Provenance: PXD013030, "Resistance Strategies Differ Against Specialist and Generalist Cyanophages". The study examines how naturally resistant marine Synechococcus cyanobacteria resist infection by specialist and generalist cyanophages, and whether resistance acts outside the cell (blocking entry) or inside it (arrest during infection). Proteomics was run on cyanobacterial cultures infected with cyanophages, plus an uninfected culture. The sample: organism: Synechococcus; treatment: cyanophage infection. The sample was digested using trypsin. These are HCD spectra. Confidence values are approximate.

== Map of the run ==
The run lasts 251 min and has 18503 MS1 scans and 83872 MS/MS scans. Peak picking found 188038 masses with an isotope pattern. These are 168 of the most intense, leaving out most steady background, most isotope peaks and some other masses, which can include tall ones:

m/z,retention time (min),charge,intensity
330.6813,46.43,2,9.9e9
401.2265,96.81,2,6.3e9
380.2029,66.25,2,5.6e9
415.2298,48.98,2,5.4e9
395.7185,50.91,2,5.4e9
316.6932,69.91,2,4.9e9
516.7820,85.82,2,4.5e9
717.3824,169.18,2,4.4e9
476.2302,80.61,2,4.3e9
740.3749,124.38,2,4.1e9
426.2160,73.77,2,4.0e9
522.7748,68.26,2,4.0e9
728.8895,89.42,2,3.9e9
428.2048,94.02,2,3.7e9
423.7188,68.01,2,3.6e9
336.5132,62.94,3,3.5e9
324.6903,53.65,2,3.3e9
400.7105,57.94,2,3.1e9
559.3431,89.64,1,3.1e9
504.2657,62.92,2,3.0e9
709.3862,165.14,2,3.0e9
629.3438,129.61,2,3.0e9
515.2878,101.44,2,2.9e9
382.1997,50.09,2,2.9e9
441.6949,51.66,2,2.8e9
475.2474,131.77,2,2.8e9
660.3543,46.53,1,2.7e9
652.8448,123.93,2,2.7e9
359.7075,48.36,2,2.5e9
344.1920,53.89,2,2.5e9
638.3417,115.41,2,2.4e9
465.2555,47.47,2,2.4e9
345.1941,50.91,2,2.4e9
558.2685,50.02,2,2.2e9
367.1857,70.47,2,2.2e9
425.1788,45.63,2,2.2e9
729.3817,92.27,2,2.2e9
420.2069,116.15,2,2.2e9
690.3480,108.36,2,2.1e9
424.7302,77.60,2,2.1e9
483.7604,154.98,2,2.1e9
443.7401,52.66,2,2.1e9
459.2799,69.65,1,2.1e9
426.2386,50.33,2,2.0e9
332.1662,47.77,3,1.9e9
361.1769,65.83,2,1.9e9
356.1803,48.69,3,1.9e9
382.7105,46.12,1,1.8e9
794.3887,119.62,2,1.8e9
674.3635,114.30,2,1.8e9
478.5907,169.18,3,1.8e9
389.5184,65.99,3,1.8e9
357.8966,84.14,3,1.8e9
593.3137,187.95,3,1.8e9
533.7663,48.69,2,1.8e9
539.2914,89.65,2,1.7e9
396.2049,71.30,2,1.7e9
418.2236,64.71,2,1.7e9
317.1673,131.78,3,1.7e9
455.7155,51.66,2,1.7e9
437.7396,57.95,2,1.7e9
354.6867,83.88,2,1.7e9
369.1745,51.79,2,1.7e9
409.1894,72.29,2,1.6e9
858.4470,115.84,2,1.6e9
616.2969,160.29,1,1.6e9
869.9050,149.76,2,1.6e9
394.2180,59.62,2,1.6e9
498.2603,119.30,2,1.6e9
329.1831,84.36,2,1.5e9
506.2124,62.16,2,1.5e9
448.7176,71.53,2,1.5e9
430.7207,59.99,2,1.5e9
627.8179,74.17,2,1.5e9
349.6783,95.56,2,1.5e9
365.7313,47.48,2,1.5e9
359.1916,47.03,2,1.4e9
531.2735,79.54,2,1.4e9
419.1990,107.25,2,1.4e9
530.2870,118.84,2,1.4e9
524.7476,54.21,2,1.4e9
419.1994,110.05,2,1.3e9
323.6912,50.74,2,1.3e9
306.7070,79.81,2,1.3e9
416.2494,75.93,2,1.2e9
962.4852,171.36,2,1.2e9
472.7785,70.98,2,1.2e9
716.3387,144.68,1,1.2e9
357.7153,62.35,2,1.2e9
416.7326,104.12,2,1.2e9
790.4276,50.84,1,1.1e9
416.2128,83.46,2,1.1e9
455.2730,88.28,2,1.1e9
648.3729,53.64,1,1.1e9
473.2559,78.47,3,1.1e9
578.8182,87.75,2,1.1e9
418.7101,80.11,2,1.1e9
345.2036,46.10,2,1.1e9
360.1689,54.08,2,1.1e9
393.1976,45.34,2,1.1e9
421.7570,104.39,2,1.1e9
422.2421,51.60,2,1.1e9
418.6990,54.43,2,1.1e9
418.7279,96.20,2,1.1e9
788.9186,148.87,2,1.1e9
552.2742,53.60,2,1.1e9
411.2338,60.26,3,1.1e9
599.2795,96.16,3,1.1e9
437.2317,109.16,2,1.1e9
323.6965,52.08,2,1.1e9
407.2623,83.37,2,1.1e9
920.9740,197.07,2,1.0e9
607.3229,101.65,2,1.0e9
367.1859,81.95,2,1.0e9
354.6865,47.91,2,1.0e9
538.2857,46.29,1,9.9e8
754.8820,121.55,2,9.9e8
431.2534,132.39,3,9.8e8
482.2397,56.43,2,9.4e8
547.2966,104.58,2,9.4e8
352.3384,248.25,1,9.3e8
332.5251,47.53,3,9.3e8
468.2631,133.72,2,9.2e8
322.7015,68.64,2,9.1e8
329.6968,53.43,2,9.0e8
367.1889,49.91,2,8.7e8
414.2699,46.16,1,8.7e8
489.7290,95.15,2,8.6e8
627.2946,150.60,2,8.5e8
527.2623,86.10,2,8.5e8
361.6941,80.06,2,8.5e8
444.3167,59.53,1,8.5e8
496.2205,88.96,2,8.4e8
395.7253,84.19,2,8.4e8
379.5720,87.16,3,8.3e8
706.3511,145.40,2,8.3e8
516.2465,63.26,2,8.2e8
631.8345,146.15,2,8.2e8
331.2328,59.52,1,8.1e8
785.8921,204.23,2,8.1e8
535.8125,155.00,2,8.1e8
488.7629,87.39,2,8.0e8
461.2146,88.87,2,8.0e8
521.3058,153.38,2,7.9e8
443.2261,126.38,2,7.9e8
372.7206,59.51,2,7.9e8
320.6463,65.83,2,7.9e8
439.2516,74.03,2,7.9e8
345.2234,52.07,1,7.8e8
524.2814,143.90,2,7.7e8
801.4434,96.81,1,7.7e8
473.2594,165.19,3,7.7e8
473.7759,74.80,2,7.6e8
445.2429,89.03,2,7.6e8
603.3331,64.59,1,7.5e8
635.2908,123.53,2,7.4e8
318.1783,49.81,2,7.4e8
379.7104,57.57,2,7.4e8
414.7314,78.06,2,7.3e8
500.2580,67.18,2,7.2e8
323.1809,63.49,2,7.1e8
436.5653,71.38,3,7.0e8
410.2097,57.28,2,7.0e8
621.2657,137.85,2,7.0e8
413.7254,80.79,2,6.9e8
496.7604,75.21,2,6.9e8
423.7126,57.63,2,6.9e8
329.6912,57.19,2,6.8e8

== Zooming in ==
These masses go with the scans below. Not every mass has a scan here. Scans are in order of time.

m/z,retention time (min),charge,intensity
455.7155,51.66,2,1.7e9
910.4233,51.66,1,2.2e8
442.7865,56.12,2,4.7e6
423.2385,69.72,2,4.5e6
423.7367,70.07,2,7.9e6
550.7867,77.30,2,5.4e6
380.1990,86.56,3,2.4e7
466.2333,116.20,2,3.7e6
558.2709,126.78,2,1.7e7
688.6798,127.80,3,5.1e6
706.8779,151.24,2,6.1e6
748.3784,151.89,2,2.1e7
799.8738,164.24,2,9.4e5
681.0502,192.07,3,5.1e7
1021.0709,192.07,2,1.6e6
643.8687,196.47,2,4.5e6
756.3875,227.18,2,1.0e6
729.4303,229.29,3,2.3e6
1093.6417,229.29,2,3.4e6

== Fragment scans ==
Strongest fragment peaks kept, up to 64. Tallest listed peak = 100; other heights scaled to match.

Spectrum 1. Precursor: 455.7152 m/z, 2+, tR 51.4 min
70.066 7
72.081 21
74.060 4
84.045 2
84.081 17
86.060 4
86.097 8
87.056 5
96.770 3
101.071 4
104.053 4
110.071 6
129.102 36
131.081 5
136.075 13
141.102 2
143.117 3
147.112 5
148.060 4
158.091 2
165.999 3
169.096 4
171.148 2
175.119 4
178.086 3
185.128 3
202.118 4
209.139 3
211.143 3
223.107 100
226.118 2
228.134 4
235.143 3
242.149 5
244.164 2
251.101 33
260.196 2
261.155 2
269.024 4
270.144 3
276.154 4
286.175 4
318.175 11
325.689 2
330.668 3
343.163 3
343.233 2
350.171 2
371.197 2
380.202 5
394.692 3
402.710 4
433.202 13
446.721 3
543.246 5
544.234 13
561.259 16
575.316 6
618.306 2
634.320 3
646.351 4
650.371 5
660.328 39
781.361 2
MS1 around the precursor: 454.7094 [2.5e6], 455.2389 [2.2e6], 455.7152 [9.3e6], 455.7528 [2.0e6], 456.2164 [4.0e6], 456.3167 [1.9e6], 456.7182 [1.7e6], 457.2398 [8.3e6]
Peak assignments: y1 +K = 147.112, y2 +N = 261.155, y3 +G = 318.175, y4 +D = 433.202, y5 +Q = 561.259, y6 +V = 660.328, y6(2+) = 330.668, b2 +SY = 251.101, b3 +V = 350.171, y1-H2O = 129.102, y5-H2O = 543.246, y5-NH3 = 544.234, a2 = 223.107, VQ internal = 228.134, immonium V = 72.081, immonium Q-NH3 = 84.045, immonium K-NH3 = 84.081, immonium N = 87.056, immonium Q = 101.071, immonium Y = 136.075
Candidate peptides: {"SYVQDGNK": "confident"}

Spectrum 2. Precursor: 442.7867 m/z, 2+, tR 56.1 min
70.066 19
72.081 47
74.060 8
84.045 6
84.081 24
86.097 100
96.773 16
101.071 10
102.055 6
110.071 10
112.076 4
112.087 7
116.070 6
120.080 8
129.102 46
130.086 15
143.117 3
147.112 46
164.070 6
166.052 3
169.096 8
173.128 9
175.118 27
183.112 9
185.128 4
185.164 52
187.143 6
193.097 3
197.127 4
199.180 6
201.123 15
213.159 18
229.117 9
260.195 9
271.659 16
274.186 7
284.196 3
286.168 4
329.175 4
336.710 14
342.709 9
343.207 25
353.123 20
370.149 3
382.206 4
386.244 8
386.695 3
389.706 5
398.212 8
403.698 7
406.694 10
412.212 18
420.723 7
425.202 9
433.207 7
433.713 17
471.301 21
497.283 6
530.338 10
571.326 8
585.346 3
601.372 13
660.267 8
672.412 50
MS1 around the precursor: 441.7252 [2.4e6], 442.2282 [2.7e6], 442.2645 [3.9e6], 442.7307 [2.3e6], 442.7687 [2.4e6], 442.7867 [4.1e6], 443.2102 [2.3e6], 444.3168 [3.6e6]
Peak assignments: y1 +R = 175.118, y2 +V = 274.186, y4 +AK[Carbamidomethyl] = 530.338, y5 +A = 601.372, y6 +A = 672.412, y6(2+) = 336.710, y7(2+) +V = 386.244, b2 +LV = 213.159, b3 +A = 284.196, a2 = 185.164, immonium V = 72.081, immonium L/I = 86.097, immonium R-NH3 = 112.087
Candidate peptides: {"LVAAAK[Carbamidomethyl]VR": "leaning"}

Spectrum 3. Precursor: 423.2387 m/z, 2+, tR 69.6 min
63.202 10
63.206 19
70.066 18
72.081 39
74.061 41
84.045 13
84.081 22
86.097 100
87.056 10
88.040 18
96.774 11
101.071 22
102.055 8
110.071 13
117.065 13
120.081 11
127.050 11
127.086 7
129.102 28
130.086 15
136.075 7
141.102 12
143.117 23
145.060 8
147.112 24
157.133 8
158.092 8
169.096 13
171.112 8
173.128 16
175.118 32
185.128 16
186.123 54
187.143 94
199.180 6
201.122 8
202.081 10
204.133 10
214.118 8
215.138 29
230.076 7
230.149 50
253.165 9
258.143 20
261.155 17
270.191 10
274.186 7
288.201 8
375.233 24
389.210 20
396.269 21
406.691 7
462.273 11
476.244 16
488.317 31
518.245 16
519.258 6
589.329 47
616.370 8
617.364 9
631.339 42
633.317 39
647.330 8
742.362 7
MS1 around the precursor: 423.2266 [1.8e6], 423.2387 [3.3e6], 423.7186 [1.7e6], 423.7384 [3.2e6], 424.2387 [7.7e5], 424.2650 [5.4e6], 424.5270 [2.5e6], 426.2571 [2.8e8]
Peak assignments: y1 +K = 147.112, y2 +G = 204.133, y3 +G = 261.155, y5 +GA = 389.210, y7 +IE = 631.339, b2 +TL = 215.138, y1-H2O = 129.102, y1-NH3 = 130.086, y2-H2O = 186.123, a1 = 74.061, a2 = 187.143, immonium E-H2O = 84.045, immonium K-NH3 = 84.081, immonium L/I = 86.097, immonium E = 102.055
Candidate peptides: {"TLIEGAGGK": "leaning"}

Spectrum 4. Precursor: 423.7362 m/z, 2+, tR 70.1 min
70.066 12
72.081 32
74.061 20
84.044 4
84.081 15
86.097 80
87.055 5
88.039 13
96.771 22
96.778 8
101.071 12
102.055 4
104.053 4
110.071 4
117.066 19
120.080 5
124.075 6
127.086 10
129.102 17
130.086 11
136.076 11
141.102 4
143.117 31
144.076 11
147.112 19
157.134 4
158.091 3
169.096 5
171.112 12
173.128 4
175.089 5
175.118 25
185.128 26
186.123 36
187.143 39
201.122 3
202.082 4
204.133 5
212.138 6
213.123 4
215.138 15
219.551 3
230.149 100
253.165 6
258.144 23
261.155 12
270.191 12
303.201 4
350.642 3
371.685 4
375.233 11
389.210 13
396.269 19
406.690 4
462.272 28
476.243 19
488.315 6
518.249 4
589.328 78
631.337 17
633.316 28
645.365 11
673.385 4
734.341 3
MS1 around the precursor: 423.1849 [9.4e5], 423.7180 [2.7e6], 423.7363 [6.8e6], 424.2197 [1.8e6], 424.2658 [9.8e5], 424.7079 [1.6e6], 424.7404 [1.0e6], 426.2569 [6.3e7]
Peak assignments: y1 +K = 147.112, y2 +G = 204.133, y3 +G = 261.155, y5 +GA = 389.210, y7 +IE = 631.337, b2 +TL = 215.138, y1-H2O = 129.102, y1-NH3 = 130.086, y2-H2O = 186.123, a1 = 74.061, a2 = 187.143, immonium E-H2O = 84.044, immonium K-NH3 = 84.081, immonium L/I = 86.097, immonium E = 102.055
Candidate peptides: {"TLIEGAGGK picked at isotope +1": "fairly confident"}

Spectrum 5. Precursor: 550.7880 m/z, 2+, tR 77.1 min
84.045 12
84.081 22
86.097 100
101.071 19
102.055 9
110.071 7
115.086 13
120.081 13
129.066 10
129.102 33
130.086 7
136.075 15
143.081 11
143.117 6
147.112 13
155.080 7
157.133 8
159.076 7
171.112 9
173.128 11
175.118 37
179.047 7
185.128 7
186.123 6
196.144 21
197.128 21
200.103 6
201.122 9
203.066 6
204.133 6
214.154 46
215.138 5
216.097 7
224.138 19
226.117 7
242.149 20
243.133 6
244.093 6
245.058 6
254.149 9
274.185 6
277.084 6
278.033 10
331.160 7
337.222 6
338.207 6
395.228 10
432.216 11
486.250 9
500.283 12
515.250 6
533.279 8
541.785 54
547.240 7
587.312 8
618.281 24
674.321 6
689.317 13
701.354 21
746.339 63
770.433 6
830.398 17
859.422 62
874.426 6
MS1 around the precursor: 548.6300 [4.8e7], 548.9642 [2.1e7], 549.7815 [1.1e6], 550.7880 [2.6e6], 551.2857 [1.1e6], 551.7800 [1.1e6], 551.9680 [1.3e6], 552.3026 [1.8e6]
Peak assignments: y1 +R = 175.118, y3 +QE = 432.216, y4 +D = 547.240, y5 +A = 618.281, y6 +A = 689.317, y7 +G = 746.339, y8 +I = 859.422, b2 +QI = 242.149, b2-H2O = 224.138, b3-H2O = 337.222, b3-NH3 = 338.207, b4-NH3 = 395.228, a1 = 101.071, a2 = 214.154, parent-H2O(2+) = 541.785, AA-CO internal = 115.086, GA internal = 129.066, AA internal = 143.081, IG-CO internal = 143.117, IG internal = 171.112, GAA internal = 200.103, DQ-CO internal = 216.097, DQ internal = 244.093, immonium E-H2O = 84.045, immonium L/I = 86.097, immonium E = 102.055
Candidate peptides: {"QIIGAADQER": "confident"}

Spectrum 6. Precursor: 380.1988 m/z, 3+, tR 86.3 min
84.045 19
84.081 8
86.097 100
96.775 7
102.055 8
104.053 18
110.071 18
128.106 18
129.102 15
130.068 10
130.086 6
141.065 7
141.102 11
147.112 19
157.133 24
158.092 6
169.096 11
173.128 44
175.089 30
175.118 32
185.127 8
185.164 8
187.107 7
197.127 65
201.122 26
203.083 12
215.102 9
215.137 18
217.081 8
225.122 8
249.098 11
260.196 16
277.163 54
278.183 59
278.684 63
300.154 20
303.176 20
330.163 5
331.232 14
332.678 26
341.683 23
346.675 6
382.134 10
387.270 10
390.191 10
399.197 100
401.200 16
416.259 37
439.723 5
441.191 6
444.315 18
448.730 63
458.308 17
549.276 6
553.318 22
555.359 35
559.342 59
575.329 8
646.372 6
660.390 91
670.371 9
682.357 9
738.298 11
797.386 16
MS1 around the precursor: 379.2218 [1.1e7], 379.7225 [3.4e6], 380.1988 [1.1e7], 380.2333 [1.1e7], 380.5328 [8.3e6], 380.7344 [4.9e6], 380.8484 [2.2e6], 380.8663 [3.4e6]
Peak assignments: y1 +R = 175.118, y2 +Q = 303.176, y3 +L = 416.259, y4 +H = 553.318, y4(2+) = 277.163, y5 +E = 682.357, y5(2+) = 341.683, y6 +D = 797.386, y6(2+) = 399.197, y7(2+) +V = 448.730, y1-NH3 = 158.092, y5-H2O(2+) = 332.678, y6-H2O(2+) = 390.191, y7-H2O(2+) = 439.723, b2-H2O = 225.122, a1 = 102.055, a2 = 215.137, DEH internal = 382.134, immonium E-H2O = 84.045, immonium L/I = 86.097, immonium H = 110.071
Candidate peptides: {"ELVDEHLQR": "confident"}

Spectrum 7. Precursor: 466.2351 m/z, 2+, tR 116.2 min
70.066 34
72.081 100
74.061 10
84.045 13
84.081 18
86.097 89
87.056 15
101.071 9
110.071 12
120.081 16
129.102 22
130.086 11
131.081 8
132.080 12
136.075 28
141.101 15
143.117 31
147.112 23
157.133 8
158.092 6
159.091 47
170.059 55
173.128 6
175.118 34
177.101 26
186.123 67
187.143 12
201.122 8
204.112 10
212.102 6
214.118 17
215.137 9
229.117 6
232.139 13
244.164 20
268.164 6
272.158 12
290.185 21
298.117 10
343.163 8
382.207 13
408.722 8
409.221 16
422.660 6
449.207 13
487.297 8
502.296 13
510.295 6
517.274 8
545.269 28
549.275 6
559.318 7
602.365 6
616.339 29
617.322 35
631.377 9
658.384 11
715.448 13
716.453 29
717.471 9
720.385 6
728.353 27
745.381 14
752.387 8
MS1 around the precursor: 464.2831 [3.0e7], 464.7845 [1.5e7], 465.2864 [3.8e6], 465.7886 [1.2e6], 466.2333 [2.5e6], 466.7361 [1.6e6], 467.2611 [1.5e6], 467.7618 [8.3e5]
Peak assignments: y1 +R = 175.118, y4 +LVD = 502.296, y5 +D = 617.322, y6 +Q = 745.381, y1-NH3 = 158.092, y6-NH3 = 728.353, b2-NH3 = 298.117, immonium V = 72.081, immonium Q-NH3 = 84.045, immonium L/I = 86.097, immonium Q = 101.071, immonium W = 159.091
Candidate peptides: {"WQDLVDR": "confident"}

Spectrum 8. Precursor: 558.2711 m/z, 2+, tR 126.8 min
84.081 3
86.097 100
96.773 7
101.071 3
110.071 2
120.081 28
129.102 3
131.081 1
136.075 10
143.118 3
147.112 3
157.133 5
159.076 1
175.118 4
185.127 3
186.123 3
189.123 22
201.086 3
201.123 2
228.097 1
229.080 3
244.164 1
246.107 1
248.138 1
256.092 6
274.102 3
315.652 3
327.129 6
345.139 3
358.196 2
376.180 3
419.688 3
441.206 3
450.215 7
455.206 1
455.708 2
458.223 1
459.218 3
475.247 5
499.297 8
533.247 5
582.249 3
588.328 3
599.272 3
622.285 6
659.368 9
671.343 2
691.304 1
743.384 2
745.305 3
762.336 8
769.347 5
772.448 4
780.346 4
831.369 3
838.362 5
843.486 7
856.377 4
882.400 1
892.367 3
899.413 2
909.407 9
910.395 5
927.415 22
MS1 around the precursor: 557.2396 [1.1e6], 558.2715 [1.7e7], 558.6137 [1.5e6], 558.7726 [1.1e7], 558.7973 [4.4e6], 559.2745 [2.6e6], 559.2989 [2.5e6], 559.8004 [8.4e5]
Peak assignments: y2 +IG = 189.123, b4 = 459.218, b5 +Y = 622.285, b6 +F = 769.347, b7 +S = 856.377, b8 +A = 927.415, b4-H2O = 441.206, b7-H2O = 838.362, b7-H2O(2+) = 419.688, b8-H2O = 909.407, b8-NH3 = 910.395, b8-H2O(2+) = 455.206, SA-CO internal = 131.081, AI-CO internal = 157.133, SA internal = 159.076, AI internal = 185.127, immonium L/I = 86.097, immonium F = 120.081, immonium Y = 136.075
Candidate peptides: {"GSK[Carbamidomethyl]EYFSAIG": "doubtful", "[Carbamidomethyl]-GSKEYFSAIG": "doubtful", "GSKE[Carbamidomethyl]YFSAIG": "doubtful"}

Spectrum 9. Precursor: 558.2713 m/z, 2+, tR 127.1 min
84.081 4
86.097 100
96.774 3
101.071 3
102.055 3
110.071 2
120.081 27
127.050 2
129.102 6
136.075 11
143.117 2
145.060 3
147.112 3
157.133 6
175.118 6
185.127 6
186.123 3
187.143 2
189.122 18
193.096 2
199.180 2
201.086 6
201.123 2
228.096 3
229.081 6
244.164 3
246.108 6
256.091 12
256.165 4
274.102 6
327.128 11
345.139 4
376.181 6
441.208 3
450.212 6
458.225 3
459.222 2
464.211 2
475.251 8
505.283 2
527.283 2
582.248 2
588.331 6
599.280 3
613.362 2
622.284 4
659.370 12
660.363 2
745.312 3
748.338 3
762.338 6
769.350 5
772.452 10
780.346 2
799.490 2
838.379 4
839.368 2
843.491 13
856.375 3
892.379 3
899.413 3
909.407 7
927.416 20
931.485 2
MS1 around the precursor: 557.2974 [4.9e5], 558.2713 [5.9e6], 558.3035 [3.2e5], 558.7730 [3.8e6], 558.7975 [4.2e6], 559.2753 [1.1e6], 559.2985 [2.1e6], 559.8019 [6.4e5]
Peak assignments: y2 +IG = 189.122, b2 +GS = 145.060, b4 +K[Carbamidomethyl]E = 459.222, b5 +Y = 622.284, b6 +F = 769.350, b7 +S = 856.375, b8 +A = 927.416, b8(2+) = 464.211, b2-H2O = 127.050, b4-H2O = 441.208, b7-H2O = 838.379, b8-H2O = 909.407, AI-CO internal = 157.133, AI internal = 185.127, immonium L/I = 86.097, immonium E = 102.055, immonium F = 120.081, immonium Y = 136.075
Candidate peptides: {"GSK[Carbamidomethyl]EYFSAIG": "tentative", "GSKE[Carbamidomethyl]YFSAIG": "doubtful"}

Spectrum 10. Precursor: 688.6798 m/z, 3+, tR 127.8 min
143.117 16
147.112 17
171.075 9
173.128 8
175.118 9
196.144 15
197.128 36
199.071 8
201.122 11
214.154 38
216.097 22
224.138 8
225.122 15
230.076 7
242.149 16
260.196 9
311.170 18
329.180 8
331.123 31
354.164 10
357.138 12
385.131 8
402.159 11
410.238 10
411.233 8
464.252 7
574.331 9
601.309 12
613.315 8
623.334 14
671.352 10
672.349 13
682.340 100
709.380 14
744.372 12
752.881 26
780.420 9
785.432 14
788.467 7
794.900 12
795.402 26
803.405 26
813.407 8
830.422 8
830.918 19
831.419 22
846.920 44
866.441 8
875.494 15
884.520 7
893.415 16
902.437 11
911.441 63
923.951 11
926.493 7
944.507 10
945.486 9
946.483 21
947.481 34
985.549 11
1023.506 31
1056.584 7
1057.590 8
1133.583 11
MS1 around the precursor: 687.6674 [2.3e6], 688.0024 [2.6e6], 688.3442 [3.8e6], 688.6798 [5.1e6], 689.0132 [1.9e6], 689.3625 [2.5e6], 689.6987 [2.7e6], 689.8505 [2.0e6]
Peak assignments: y1 +K = 147.112, y2 +L = 260.196, y11(2+) = 623.334, y13(2+) +QM = 752.881, y14(2+) +T = 803.405, y15(2+) +S = 846.920, y16(2+) +E = 911.441, b2 +QI = 242.149, y13-NH3(2+) = 744.372, b2-H2O = 224.138, b2-NH3 = 225.122, b3-NH3 = 354.164, b16-H2O(2+) = 893.415, a2 = 214.154, parent-H2O(3+) = 682.340, PV internal = 197.128, NT internal = 216.097, NTD internal = 331.123
Candidate peptides: {"QIESTQMNTDRPVMTALK picked at isotope +1": "fairly confident"}

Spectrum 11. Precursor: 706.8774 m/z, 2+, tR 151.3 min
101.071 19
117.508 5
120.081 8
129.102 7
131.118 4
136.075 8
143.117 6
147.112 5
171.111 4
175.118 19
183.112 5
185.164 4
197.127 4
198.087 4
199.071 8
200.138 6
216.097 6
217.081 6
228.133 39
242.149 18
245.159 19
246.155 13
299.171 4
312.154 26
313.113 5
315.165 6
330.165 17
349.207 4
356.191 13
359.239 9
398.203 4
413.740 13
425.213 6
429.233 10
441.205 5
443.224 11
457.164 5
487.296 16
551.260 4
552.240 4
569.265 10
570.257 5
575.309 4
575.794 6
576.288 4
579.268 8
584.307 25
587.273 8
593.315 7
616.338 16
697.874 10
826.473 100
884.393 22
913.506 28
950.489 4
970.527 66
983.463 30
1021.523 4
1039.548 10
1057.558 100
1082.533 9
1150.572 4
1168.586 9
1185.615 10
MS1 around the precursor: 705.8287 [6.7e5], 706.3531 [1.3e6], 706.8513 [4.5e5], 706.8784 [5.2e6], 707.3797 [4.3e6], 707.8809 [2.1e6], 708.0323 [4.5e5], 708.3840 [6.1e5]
Peak assignments: y1 +R = 175.118, y2 +A = 246.155, y3 +L = 359.239, y4 +Q = 487.296, y5 +E = 616.338, y7 +PL = 826.473, y7(2+) = 413.740, y8 +S = 913.506, y9 +G = 970.527, y10 +S = 1057.558, y11 +Q = 1185.615, y11(2+) = 593.315, b3 +GGL = 228.133, b4 +Q = 356.191, b5 +S = 443.224, b7 +GS = 587.273, y10-H2O = 1039.548, y11-NH3 = 1168.586, y11-H2O(2+) = 584.307, b5-H2O = 425.213, b7-H2O = 569.265, b12-NH3 = 1150.572, a3 = 200.138, parent-H2O(2+) = 697.874, GL-CO internal = 143.117, GL internal = 171.111, QS-H2O internal = 198.087, QS internal = 216.097, LQ internal = 242.149, GLQ internal = 299.171, immonium Q = 101.071
Candidate peptides: {"GGLQSGSPLEQLAR": "confident"}

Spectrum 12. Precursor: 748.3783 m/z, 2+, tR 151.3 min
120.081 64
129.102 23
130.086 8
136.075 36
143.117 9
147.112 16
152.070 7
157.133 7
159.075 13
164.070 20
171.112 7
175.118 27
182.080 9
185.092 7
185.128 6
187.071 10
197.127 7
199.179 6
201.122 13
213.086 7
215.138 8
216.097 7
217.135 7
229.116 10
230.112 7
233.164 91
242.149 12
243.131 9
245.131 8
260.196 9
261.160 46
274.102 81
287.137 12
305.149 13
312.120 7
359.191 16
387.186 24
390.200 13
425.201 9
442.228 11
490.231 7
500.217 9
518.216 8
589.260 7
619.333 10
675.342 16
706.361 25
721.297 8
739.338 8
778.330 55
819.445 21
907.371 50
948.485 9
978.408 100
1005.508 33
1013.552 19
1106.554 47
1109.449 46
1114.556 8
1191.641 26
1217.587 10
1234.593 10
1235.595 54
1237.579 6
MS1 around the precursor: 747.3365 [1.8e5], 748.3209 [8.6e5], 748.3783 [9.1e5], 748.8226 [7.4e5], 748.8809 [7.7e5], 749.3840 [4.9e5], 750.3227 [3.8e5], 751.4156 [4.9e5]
Peak assignments: y1 +K = 147.112, y2 +L = 260.196, y5 +TEE = 619.333, y6 +S = 706.361, y7 +L = 819.445, y8 +E = 948.485, y9 +G = 1005.508, y10 +T = 1106.554, y11 +E = 1235.595, b2 +FL = 261.160, b3 +E = 390.200, y1-H2O = 129.102, y1-NH3 = 130.086, y11-H2O = 1217.587, a2 = 233.164, GELS internal = 387.186, immonium F = 120.081
Candidate peptides: {"FLETGELSTEELK": "confident"}

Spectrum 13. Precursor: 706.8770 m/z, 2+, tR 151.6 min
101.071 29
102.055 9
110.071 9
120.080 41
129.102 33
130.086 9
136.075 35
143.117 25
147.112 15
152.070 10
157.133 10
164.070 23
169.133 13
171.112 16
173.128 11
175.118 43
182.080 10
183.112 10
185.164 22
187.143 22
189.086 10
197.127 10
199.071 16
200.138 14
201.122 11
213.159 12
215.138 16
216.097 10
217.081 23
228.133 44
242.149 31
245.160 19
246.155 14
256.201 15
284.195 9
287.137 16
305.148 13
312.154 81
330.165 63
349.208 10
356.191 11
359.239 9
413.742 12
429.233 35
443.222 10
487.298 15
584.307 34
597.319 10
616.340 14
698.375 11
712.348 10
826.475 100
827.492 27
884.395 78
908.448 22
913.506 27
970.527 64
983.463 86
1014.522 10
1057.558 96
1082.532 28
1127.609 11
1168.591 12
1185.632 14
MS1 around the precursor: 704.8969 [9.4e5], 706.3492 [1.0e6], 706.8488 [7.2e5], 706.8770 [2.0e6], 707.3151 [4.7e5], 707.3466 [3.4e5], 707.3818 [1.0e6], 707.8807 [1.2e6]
Same precursor as scan 11 and at about the same time. Shared peaks include scan 11's y3, y4, y5, y7, y7(2+), y8, y9 and y10.
Peak assignments: y1 +R = 175.118, y2 +A = 246.155, y3 +L = 359.239, y4 +Q = 487.298, y5 +E = 616.340, y7 +PL = 826.475, y7(2+) = 413.742, y8 +S = 913.506, y9 +G = 970.527, y10 +S = 1057.558, b3 +GGL = 228.133, b4 +Q = 356.191, b5 +S = 443.222, y11-NH3 = 1168.591, y11-H2O(2+) = 584.307, b10-H2O = 908.448, a3 = 200.138, immonium Q = 101.071, immonium E = 102.055
Candidate peptides: {"GGLQSGSPLEQLAR": "confident"}

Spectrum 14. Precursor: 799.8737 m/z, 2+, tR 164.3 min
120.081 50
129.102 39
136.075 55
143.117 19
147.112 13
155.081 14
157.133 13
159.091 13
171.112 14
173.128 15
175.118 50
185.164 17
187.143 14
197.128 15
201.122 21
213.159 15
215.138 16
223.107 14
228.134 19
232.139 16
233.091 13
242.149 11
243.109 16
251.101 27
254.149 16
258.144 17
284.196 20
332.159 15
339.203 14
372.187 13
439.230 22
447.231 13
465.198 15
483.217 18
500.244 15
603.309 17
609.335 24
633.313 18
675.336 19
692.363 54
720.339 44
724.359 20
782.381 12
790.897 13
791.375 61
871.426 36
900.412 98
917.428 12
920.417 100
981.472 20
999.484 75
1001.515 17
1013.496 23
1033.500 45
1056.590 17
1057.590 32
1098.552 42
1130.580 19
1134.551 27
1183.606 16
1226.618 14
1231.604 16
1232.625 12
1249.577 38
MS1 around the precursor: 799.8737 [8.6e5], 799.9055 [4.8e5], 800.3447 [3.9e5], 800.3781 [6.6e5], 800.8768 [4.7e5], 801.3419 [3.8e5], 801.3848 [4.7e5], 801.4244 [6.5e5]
Peak assignments: y1 +R = 175.118, y2 +G = 232.139, y4 +NT = 447.231, y5 +W = 633.313, y6 +S = 720.339, y7 +A = 791.375, y8 +E = 920.417, y9 +I = 1033.500, y10 +T = 1134.551, y11 +D = 1249.577, b2 +YS = 251.101, b4 +VD = 465.198, b2-H2O = 233.091, b3-H2O = 332.159, a2 = 223.107, immonium Y = 136.075, immonium W = 159.091
Candidate peptides: {"YSVDTIEASWNTGR": "confident"}

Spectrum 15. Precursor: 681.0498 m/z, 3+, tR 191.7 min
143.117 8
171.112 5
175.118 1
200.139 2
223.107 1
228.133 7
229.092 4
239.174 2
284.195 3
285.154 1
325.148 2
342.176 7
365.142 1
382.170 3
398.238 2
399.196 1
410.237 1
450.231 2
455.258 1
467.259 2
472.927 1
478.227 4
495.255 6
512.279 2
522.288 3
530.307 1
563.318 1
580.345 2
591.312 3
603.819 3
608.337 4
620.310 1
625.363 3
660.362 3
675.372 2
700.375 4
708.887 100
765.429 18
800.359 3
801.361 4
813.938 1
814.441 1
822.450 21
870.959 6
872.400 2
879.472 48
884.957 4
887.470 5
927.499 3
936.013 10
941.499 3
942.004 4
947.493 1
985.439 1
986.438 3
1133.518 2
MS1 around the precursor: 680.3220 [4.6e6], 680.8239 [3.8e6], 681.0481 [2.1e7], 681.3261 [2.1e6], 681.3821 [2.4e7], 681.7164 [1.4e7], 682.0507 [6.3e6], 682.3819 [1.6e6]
Peak assignments: y1 +R = 175.118, y5 = 620.310, y8 +PGI = 887.470, y9(2+) +R = 522.288, y10(2+) +Y = 603.819, y11(2+) +L = 660.362, y12(2+) +P = 708.887, y13(2+) +L = 765.429, y14(2+) +N = 822.450, y15(2+) +N = 879.472, y16(2+) +I = 936.013, b2 +GL = 171.112, b3 +I = 284.195, b4 +N = 398.238, b5 +N = 512.279, b6 +L = 625.363, y12-NH3(2+) = 700.375, y14-NH3(2+) = 813.938, y15-NH3(2+) = 870.959, y16-NH3(2+) = 927.499, b5-NH3 = 495.255, b6-NH3 = 608.337, a2 = 143.117, parent-NH3(3+) = 675.372, IN-CO internal = 200.139, IN internal = 228.133, NN internal = 229.092, INN internal = 342.176, LINN internal = 455.258, PLYR internal = 530.307, y14-NH3(2+) M+1 = 814.441
Candidate peptides: {"GLINNLPLYRPGISPNFR": "confident"}

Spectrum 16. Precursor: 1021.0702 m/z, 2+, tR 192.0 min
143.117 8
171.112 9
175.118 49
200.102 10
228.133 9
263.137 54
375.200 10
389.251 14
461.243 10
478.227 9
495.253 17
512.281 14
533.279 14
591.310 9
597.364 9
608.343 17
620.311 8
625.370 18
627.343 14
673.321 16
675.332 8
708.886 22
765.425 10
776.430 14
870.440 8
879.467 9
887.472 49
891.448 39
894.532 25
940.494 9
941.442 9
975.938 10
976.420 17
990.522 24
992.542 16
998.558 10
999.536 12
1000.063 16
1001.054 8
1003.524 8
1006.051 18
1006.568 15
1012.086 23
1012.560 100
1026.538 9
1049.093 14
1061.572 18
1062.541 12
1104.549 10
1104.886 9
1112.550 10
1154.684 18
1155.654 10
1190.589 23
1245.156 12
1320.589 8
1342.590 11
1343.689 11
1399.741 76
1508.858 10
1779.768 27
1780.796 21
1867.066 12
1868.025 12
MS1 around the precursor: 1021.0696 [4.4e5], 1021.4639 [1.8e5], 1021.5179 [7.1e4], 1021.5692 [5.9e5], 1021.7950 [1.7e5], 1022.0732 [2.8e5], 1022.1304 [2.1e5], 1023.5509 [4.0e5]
Same neutral mass as scan 15, at another charge and at about the same time. Recurring here: that scan's b5, b6, y1, y5, y8, y12(2+), y13(2+) and y15(2+).
Peak assignments: y1 +R = 175.118, y4 +PNF = 533.279, y5 +S = 620.311, y8 +PGI = 887.472, y12(2+) = 708.886, y13(2+) +L = 765.425, y15(2+) +NN = 879.467, y17(2+) +LI = 992.542, b2 +GL = 171.112, b5 +INN = 512.281, b6 +L = 625.370, b9 +PLY = 998.558, b10 +R = 1154.684, b14 = 1508.858, y8-NH3 = 870.440, y9-NH3 = 1026.538, y12-NH3 = 1399.741, b5-NH3 = 495.253, b6-NH3 = 608.343, a2 = 143.117, a6 = 597.364, parent-NH3(2+) = 1012.560, IN internal = 228.133
Candidate peptides: {"GLINNLPLYRPGISPNFR": "confident"}

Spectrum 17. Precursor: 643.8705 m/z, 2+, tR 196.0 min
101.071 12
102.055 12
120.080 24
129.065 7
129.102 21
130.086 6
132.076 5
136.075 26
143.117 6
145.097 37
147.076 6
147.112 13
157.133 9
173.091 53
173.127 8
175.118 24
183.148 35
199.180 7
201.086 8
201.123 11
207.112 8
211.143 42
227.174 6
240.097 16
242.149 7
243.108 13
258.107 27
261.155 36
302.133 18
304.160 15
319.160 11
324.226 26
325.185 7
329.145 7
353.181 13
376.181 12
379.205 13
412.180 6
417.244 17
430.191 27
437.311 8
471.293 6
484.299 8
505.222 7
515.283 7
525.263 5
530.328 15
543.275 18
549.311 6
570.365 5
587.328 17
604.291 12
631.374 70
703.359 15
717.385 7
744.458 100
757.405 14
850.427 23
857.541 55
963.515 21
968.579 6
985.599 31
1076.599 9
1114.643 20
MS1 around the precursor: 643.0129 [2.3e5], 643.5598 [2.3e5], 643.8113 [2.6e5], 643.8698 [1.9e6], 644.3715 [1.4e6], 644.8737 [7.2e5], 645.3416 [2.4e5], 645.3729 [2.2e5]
Peak assignments: y1 +R = 175.118, y2 +E = 304.160, y3 +L = 417.244, y4 +I = 530.328, y5 +T = 631.374, y6 +I = 744.458, y7 +I = 857.541, y8 +Q = 985.599, y9 +E = 1114.643, b2 +TA = 173.091, b3 +E = 302.133, b4 +Q = 430.191, b5 +I = 543.275, b7 +IT = 757.405, y8-NH3 = 968.579, y8-H2O(2+) = 484.299, y9-NH3(2+) = 549.311, b4-H2O = 412.180, b5-H2O = 525.263, a2 = 145.097, a5 = 515.283, II-CO internal = 199.180, AE internal = 201.086, II internal = 227.174, EQ-H2O internal = 240.097, QI internal = 242.149, EQ internal = 258.107, AEQ internal = 329.145, immonium Q = 101.071, immonium E = 102.055
Candidate peptides: {"TAEQIITILER": "confident"}

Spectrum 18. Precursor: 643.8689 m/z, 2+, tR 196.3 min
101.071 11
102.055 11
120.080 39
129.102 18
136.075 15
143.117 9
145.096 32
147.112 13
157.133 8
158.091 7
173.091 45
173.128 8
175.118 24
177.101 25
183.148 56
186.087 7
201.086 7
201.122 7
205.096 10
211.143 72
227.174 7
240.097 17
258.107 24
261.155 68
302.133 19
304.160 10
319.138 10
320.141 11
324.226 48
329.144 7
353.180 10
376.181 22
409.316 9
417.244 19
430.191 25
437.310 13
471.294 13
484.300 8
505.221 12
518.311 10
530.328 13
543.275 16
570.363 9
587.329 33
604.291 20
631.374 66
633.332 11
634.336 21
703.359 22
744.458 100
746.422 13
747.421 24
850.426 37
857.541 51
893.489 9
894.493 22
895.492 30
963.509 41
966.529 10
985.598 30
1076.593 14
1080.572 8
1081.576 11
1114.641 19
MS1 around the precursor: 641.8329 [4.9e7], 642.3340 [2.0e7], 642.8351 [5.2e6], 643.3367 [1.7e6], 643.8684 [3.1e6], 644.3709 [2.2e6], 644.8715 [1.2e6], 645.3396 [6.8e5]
Same precursor as scan 17 and at about the same time. Recurring here: that scan's y2, y3, y4, y5, y6, y7, y8 and y9.
Peak assignments: y1 +R = 175.118, y2 +E = 304.160, y3 +L = 417.244, y4 +I = 530.328, y5 +T = 631.374, y6 +I = 744.458, y7 +I = 857.541, y8 +Q = 985.598, y9 +E = 1114.641, b2 +TA = 173.091, b3 +E = 302.133, b4 +Q = 430.191, b5 +I = 543.275, y1-NH3 = 158.091, y8-H2O(2+) = 484.300, a2 = 145.096, AEQ internal = 329.144, immonium Q = 101.071, immonium E = 102.055
Candidate peptides: {"TAEQIITILER": "confident"}

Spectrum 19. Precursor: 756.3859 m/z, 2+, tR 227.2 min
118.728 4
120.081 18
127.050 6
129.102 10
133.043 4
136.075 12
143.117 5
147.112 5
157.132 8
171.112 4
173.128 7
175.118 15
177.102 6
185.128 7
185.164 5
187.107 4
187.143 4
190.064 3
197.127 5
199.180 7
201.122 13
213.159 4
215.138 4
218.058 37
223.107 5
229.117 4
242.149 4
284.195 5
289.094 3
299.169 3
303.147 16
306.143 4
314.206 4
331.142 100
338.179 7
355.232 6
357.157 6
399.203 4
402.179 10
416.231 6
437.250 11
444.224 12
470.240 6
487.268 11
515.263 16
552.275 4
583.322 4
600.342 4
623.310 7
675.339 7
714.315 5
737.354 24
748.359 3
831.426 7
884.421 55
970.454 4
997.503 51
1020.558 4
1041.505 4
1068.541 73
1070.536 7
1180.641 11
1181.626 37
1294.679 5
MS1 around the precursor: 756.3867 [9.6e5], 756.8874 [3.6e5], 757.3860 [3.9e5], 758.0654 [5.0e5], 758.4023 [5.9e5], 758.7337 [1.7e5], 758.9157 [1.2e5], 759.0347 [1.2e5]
Peak assignments: y1 +R = 175.118, y2 +Y = 338.179, y3 +V = 437.250, y4 +D = 552.275, y5 +A = 623.310, y6 +N = 737.354, y7 +F = 884.421, y8 +L = 997.503, y9 +A = 1068.541, y10 +L = 1181.626, b2 +C[Carbamidomethyl]G = 218.058, b3 +L = 331.142, b4 +L = 444.224, b5 +A = 515.263, a1 = 133.043, a2 = 190.064, a3 = 303.147, a4 = 416.231, a5 = 487.268, GL-CO internal = 143.117, LA-CO internal = 157.132, GL internal = 171.112, LA internal = 185.128, GLL internal = 284.195, GLLA internal = 355.232, immonium F = 120.081, immonium Y = 136.075
Candidate peptides: {"C[Carbamidomethyl]GLLALFNADVYR": "confident"}

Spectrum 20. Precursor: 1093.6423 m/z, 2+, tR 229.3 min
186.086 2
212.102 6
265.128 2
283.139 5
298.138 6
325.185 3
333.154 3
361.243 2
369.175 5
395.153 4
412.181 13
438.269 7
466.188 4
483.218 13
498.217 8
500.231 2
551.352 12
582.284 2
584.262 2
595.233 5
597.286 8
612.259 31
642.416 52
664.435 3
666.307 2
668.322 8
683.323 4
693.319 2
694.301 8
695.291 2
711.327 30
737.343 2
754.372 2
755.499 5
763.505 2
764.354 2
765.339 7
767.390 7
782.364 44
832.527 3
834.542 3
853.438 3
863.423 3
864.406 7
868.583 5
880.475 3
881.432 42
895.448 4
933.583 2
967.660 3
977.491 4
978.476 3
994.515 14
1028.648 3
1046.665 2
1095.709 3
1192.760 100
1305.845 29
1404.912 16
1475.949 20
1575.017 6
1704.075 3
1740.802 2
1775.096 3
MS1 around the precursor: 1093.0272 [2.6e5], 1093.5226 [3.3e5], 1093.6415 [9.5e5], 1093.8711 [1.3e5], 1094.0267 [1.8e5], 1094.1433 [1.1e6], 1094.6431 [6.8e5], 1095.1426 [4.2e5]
Peak assignments: y3 +TIK = 361.243, y6 +PLA = 642.416, y7 +I = 755.499, y8 +L = 868.583, y11 +GAV = 1095.709, y12 +P = 1192.760, y13 +I = 1305.845, y14 +V = 1404.912, y15 +A = 1475.949, y16 +V = 1575.017, y18 +AE = 1775.096, b2 +NP = 212.102, b3 +A = 283.139, b4 +E = 412.181, b5 +A = 483.218, b6 +E = 612.259, b7 +V = 711.327, b8 +A = 782.364, b9 +V = 881.432, b10 +I = 994.515, b3-H2O = 265.128, b4-NH3 = 395.153, b5-NH3 = 466.188, b6-NH3 = 595.233, b7-H2O = 693.319, b7-NH3 = 694.301, b8-H2O = 764.354, b8-NH3 = 765.339, b9-H2O = 863.423, b9-NH3 = 864.406, b10-NH3 = 977.491, a6 = 584.262, a8 = 754.372, a9 = 853.438, PAE internal = 298.138, PGAV internal = 325.185, PAEA internal = 369.175, PGAVL internal = 438.269, PAEAE internal = 498.217, PGAVLI internal = 551.352, PAEAEV internal = 597.286
Candidate peptides: {"NPAEAEVAVIPGAVLIPLATIK": "confident"}

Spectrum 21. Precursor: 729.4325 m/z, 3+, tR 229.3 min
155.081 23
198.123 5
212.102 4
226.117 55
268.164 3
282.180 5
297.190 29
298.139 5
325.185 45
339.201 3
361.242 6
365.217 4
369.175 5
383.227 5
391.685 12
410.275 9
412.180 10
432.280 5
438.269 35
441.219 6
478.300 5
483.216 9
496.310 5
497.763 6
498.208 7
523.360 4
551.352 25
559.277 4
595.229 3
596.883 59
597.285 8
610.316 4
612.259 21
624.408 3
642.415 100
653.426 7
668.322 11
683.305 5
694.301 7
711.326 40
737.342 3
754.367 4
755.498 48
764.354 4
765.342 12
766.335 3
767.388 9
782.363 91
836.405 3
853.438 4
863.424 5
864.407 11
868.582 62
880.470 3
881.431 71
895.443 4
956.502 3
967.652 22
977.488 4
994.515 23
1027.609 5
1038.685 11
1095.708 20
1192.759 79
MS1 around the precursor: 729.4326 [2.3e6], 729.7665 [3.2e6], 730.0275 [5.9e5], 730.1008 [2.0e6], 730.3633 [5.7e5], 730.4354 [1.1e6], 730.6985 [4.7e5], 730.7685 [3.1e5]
Same neutral mass as scan 20, at another charge and at about the same time. Recurring here: that scan's b9, b10, y3, y6, y7, y8, y11 and y12.
Peak assignments: y3 +TIK = 361.242, y4 +A = 432.280, y6 +PL = 642.415, y7 +I = 755.498, y8 +L = 868.582, y9 +V = 967.652, y10 +A = 1038.685, y11 +G = 1095.708, y12 +P = 1192.759, y12(2+) = 596.883, y13(2+) +I = 653.426, b2 +NP = 212.102, b4 +AE = 412.180, b5 +A = 483.216, b6 +E = 612.259, b7 +V = 711.326, b8 +A = 782.363, b9 +V = 881.431, b10 +I = 994.515, y6-H2O = 624.408, y21-H2O(2+) = 1027.609, b6-NH3 = 595.229, b7-NH3 = 694.301, b8-H2O = 764.354, b8-NH3 = 765.342, b9-H2O = 863.424, b9-NH3 = 864.407, b10-NH3 = 977.488, a8 = 754.367, a9 = 853.438, PG internal = 155.081, PGA internal = 226.117, IPG internal = 268.164, PLA internal = 282.180, PAE internal = 298.139, PGAV internal = 325.185, IPGA internal = 339.201, PAEA internal = 369.175, PLAT internal = 383.227, PGAVL internal = 438.269, PLATI internal = 496.310, PGAVLI internal = 551.352, PAEAEV internal = 597.285
Candidate peptides: {"NPAEAEVAVIPGAVLIPLATIK": "confident"}

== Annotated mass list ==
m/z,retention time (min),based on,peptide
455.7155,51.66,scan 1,SYVQDGNK
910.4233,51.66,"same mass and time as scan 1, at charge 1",SYVQDGNK
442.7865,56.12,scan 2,LVAAAK[Carbamidomethyl]VR (uncertain)
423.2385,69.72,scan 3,TLIEGAGGK (uncertain)
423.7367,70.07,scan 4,TLIEGAGGK picked at isotope +1
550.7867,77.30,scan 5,QIIGAADQER
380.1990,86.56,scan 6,ELVDEHLQR
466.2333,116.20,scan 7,WQDLVDR
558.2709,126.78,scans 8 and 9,GSK[Carbamidomethyl]EYFSAIG (uncertain)
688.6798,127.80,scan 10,QIESTQMNTDRPVMTALK picked at isotope +1
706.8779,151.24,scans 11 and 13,GGLQSGSPLEQLAR
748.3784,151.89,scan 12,FLETGELSTEELK
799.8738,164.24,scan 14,YSVDTIEASWNTGR
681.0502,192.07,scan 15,GLINNLPLYRPGISPNFR
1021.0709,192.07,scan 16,GLINNLPLYRPGISPNFR
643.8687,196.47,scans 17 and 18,TAEQIITILER
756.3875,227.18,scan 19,C[Carbamidomethyl]GLLALFNADVYR
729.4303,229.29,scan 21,NPAEAEVAVIPGAVLIPLATIK
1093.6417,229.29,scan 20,NPAEAEVAVIPGAVLIPLATIK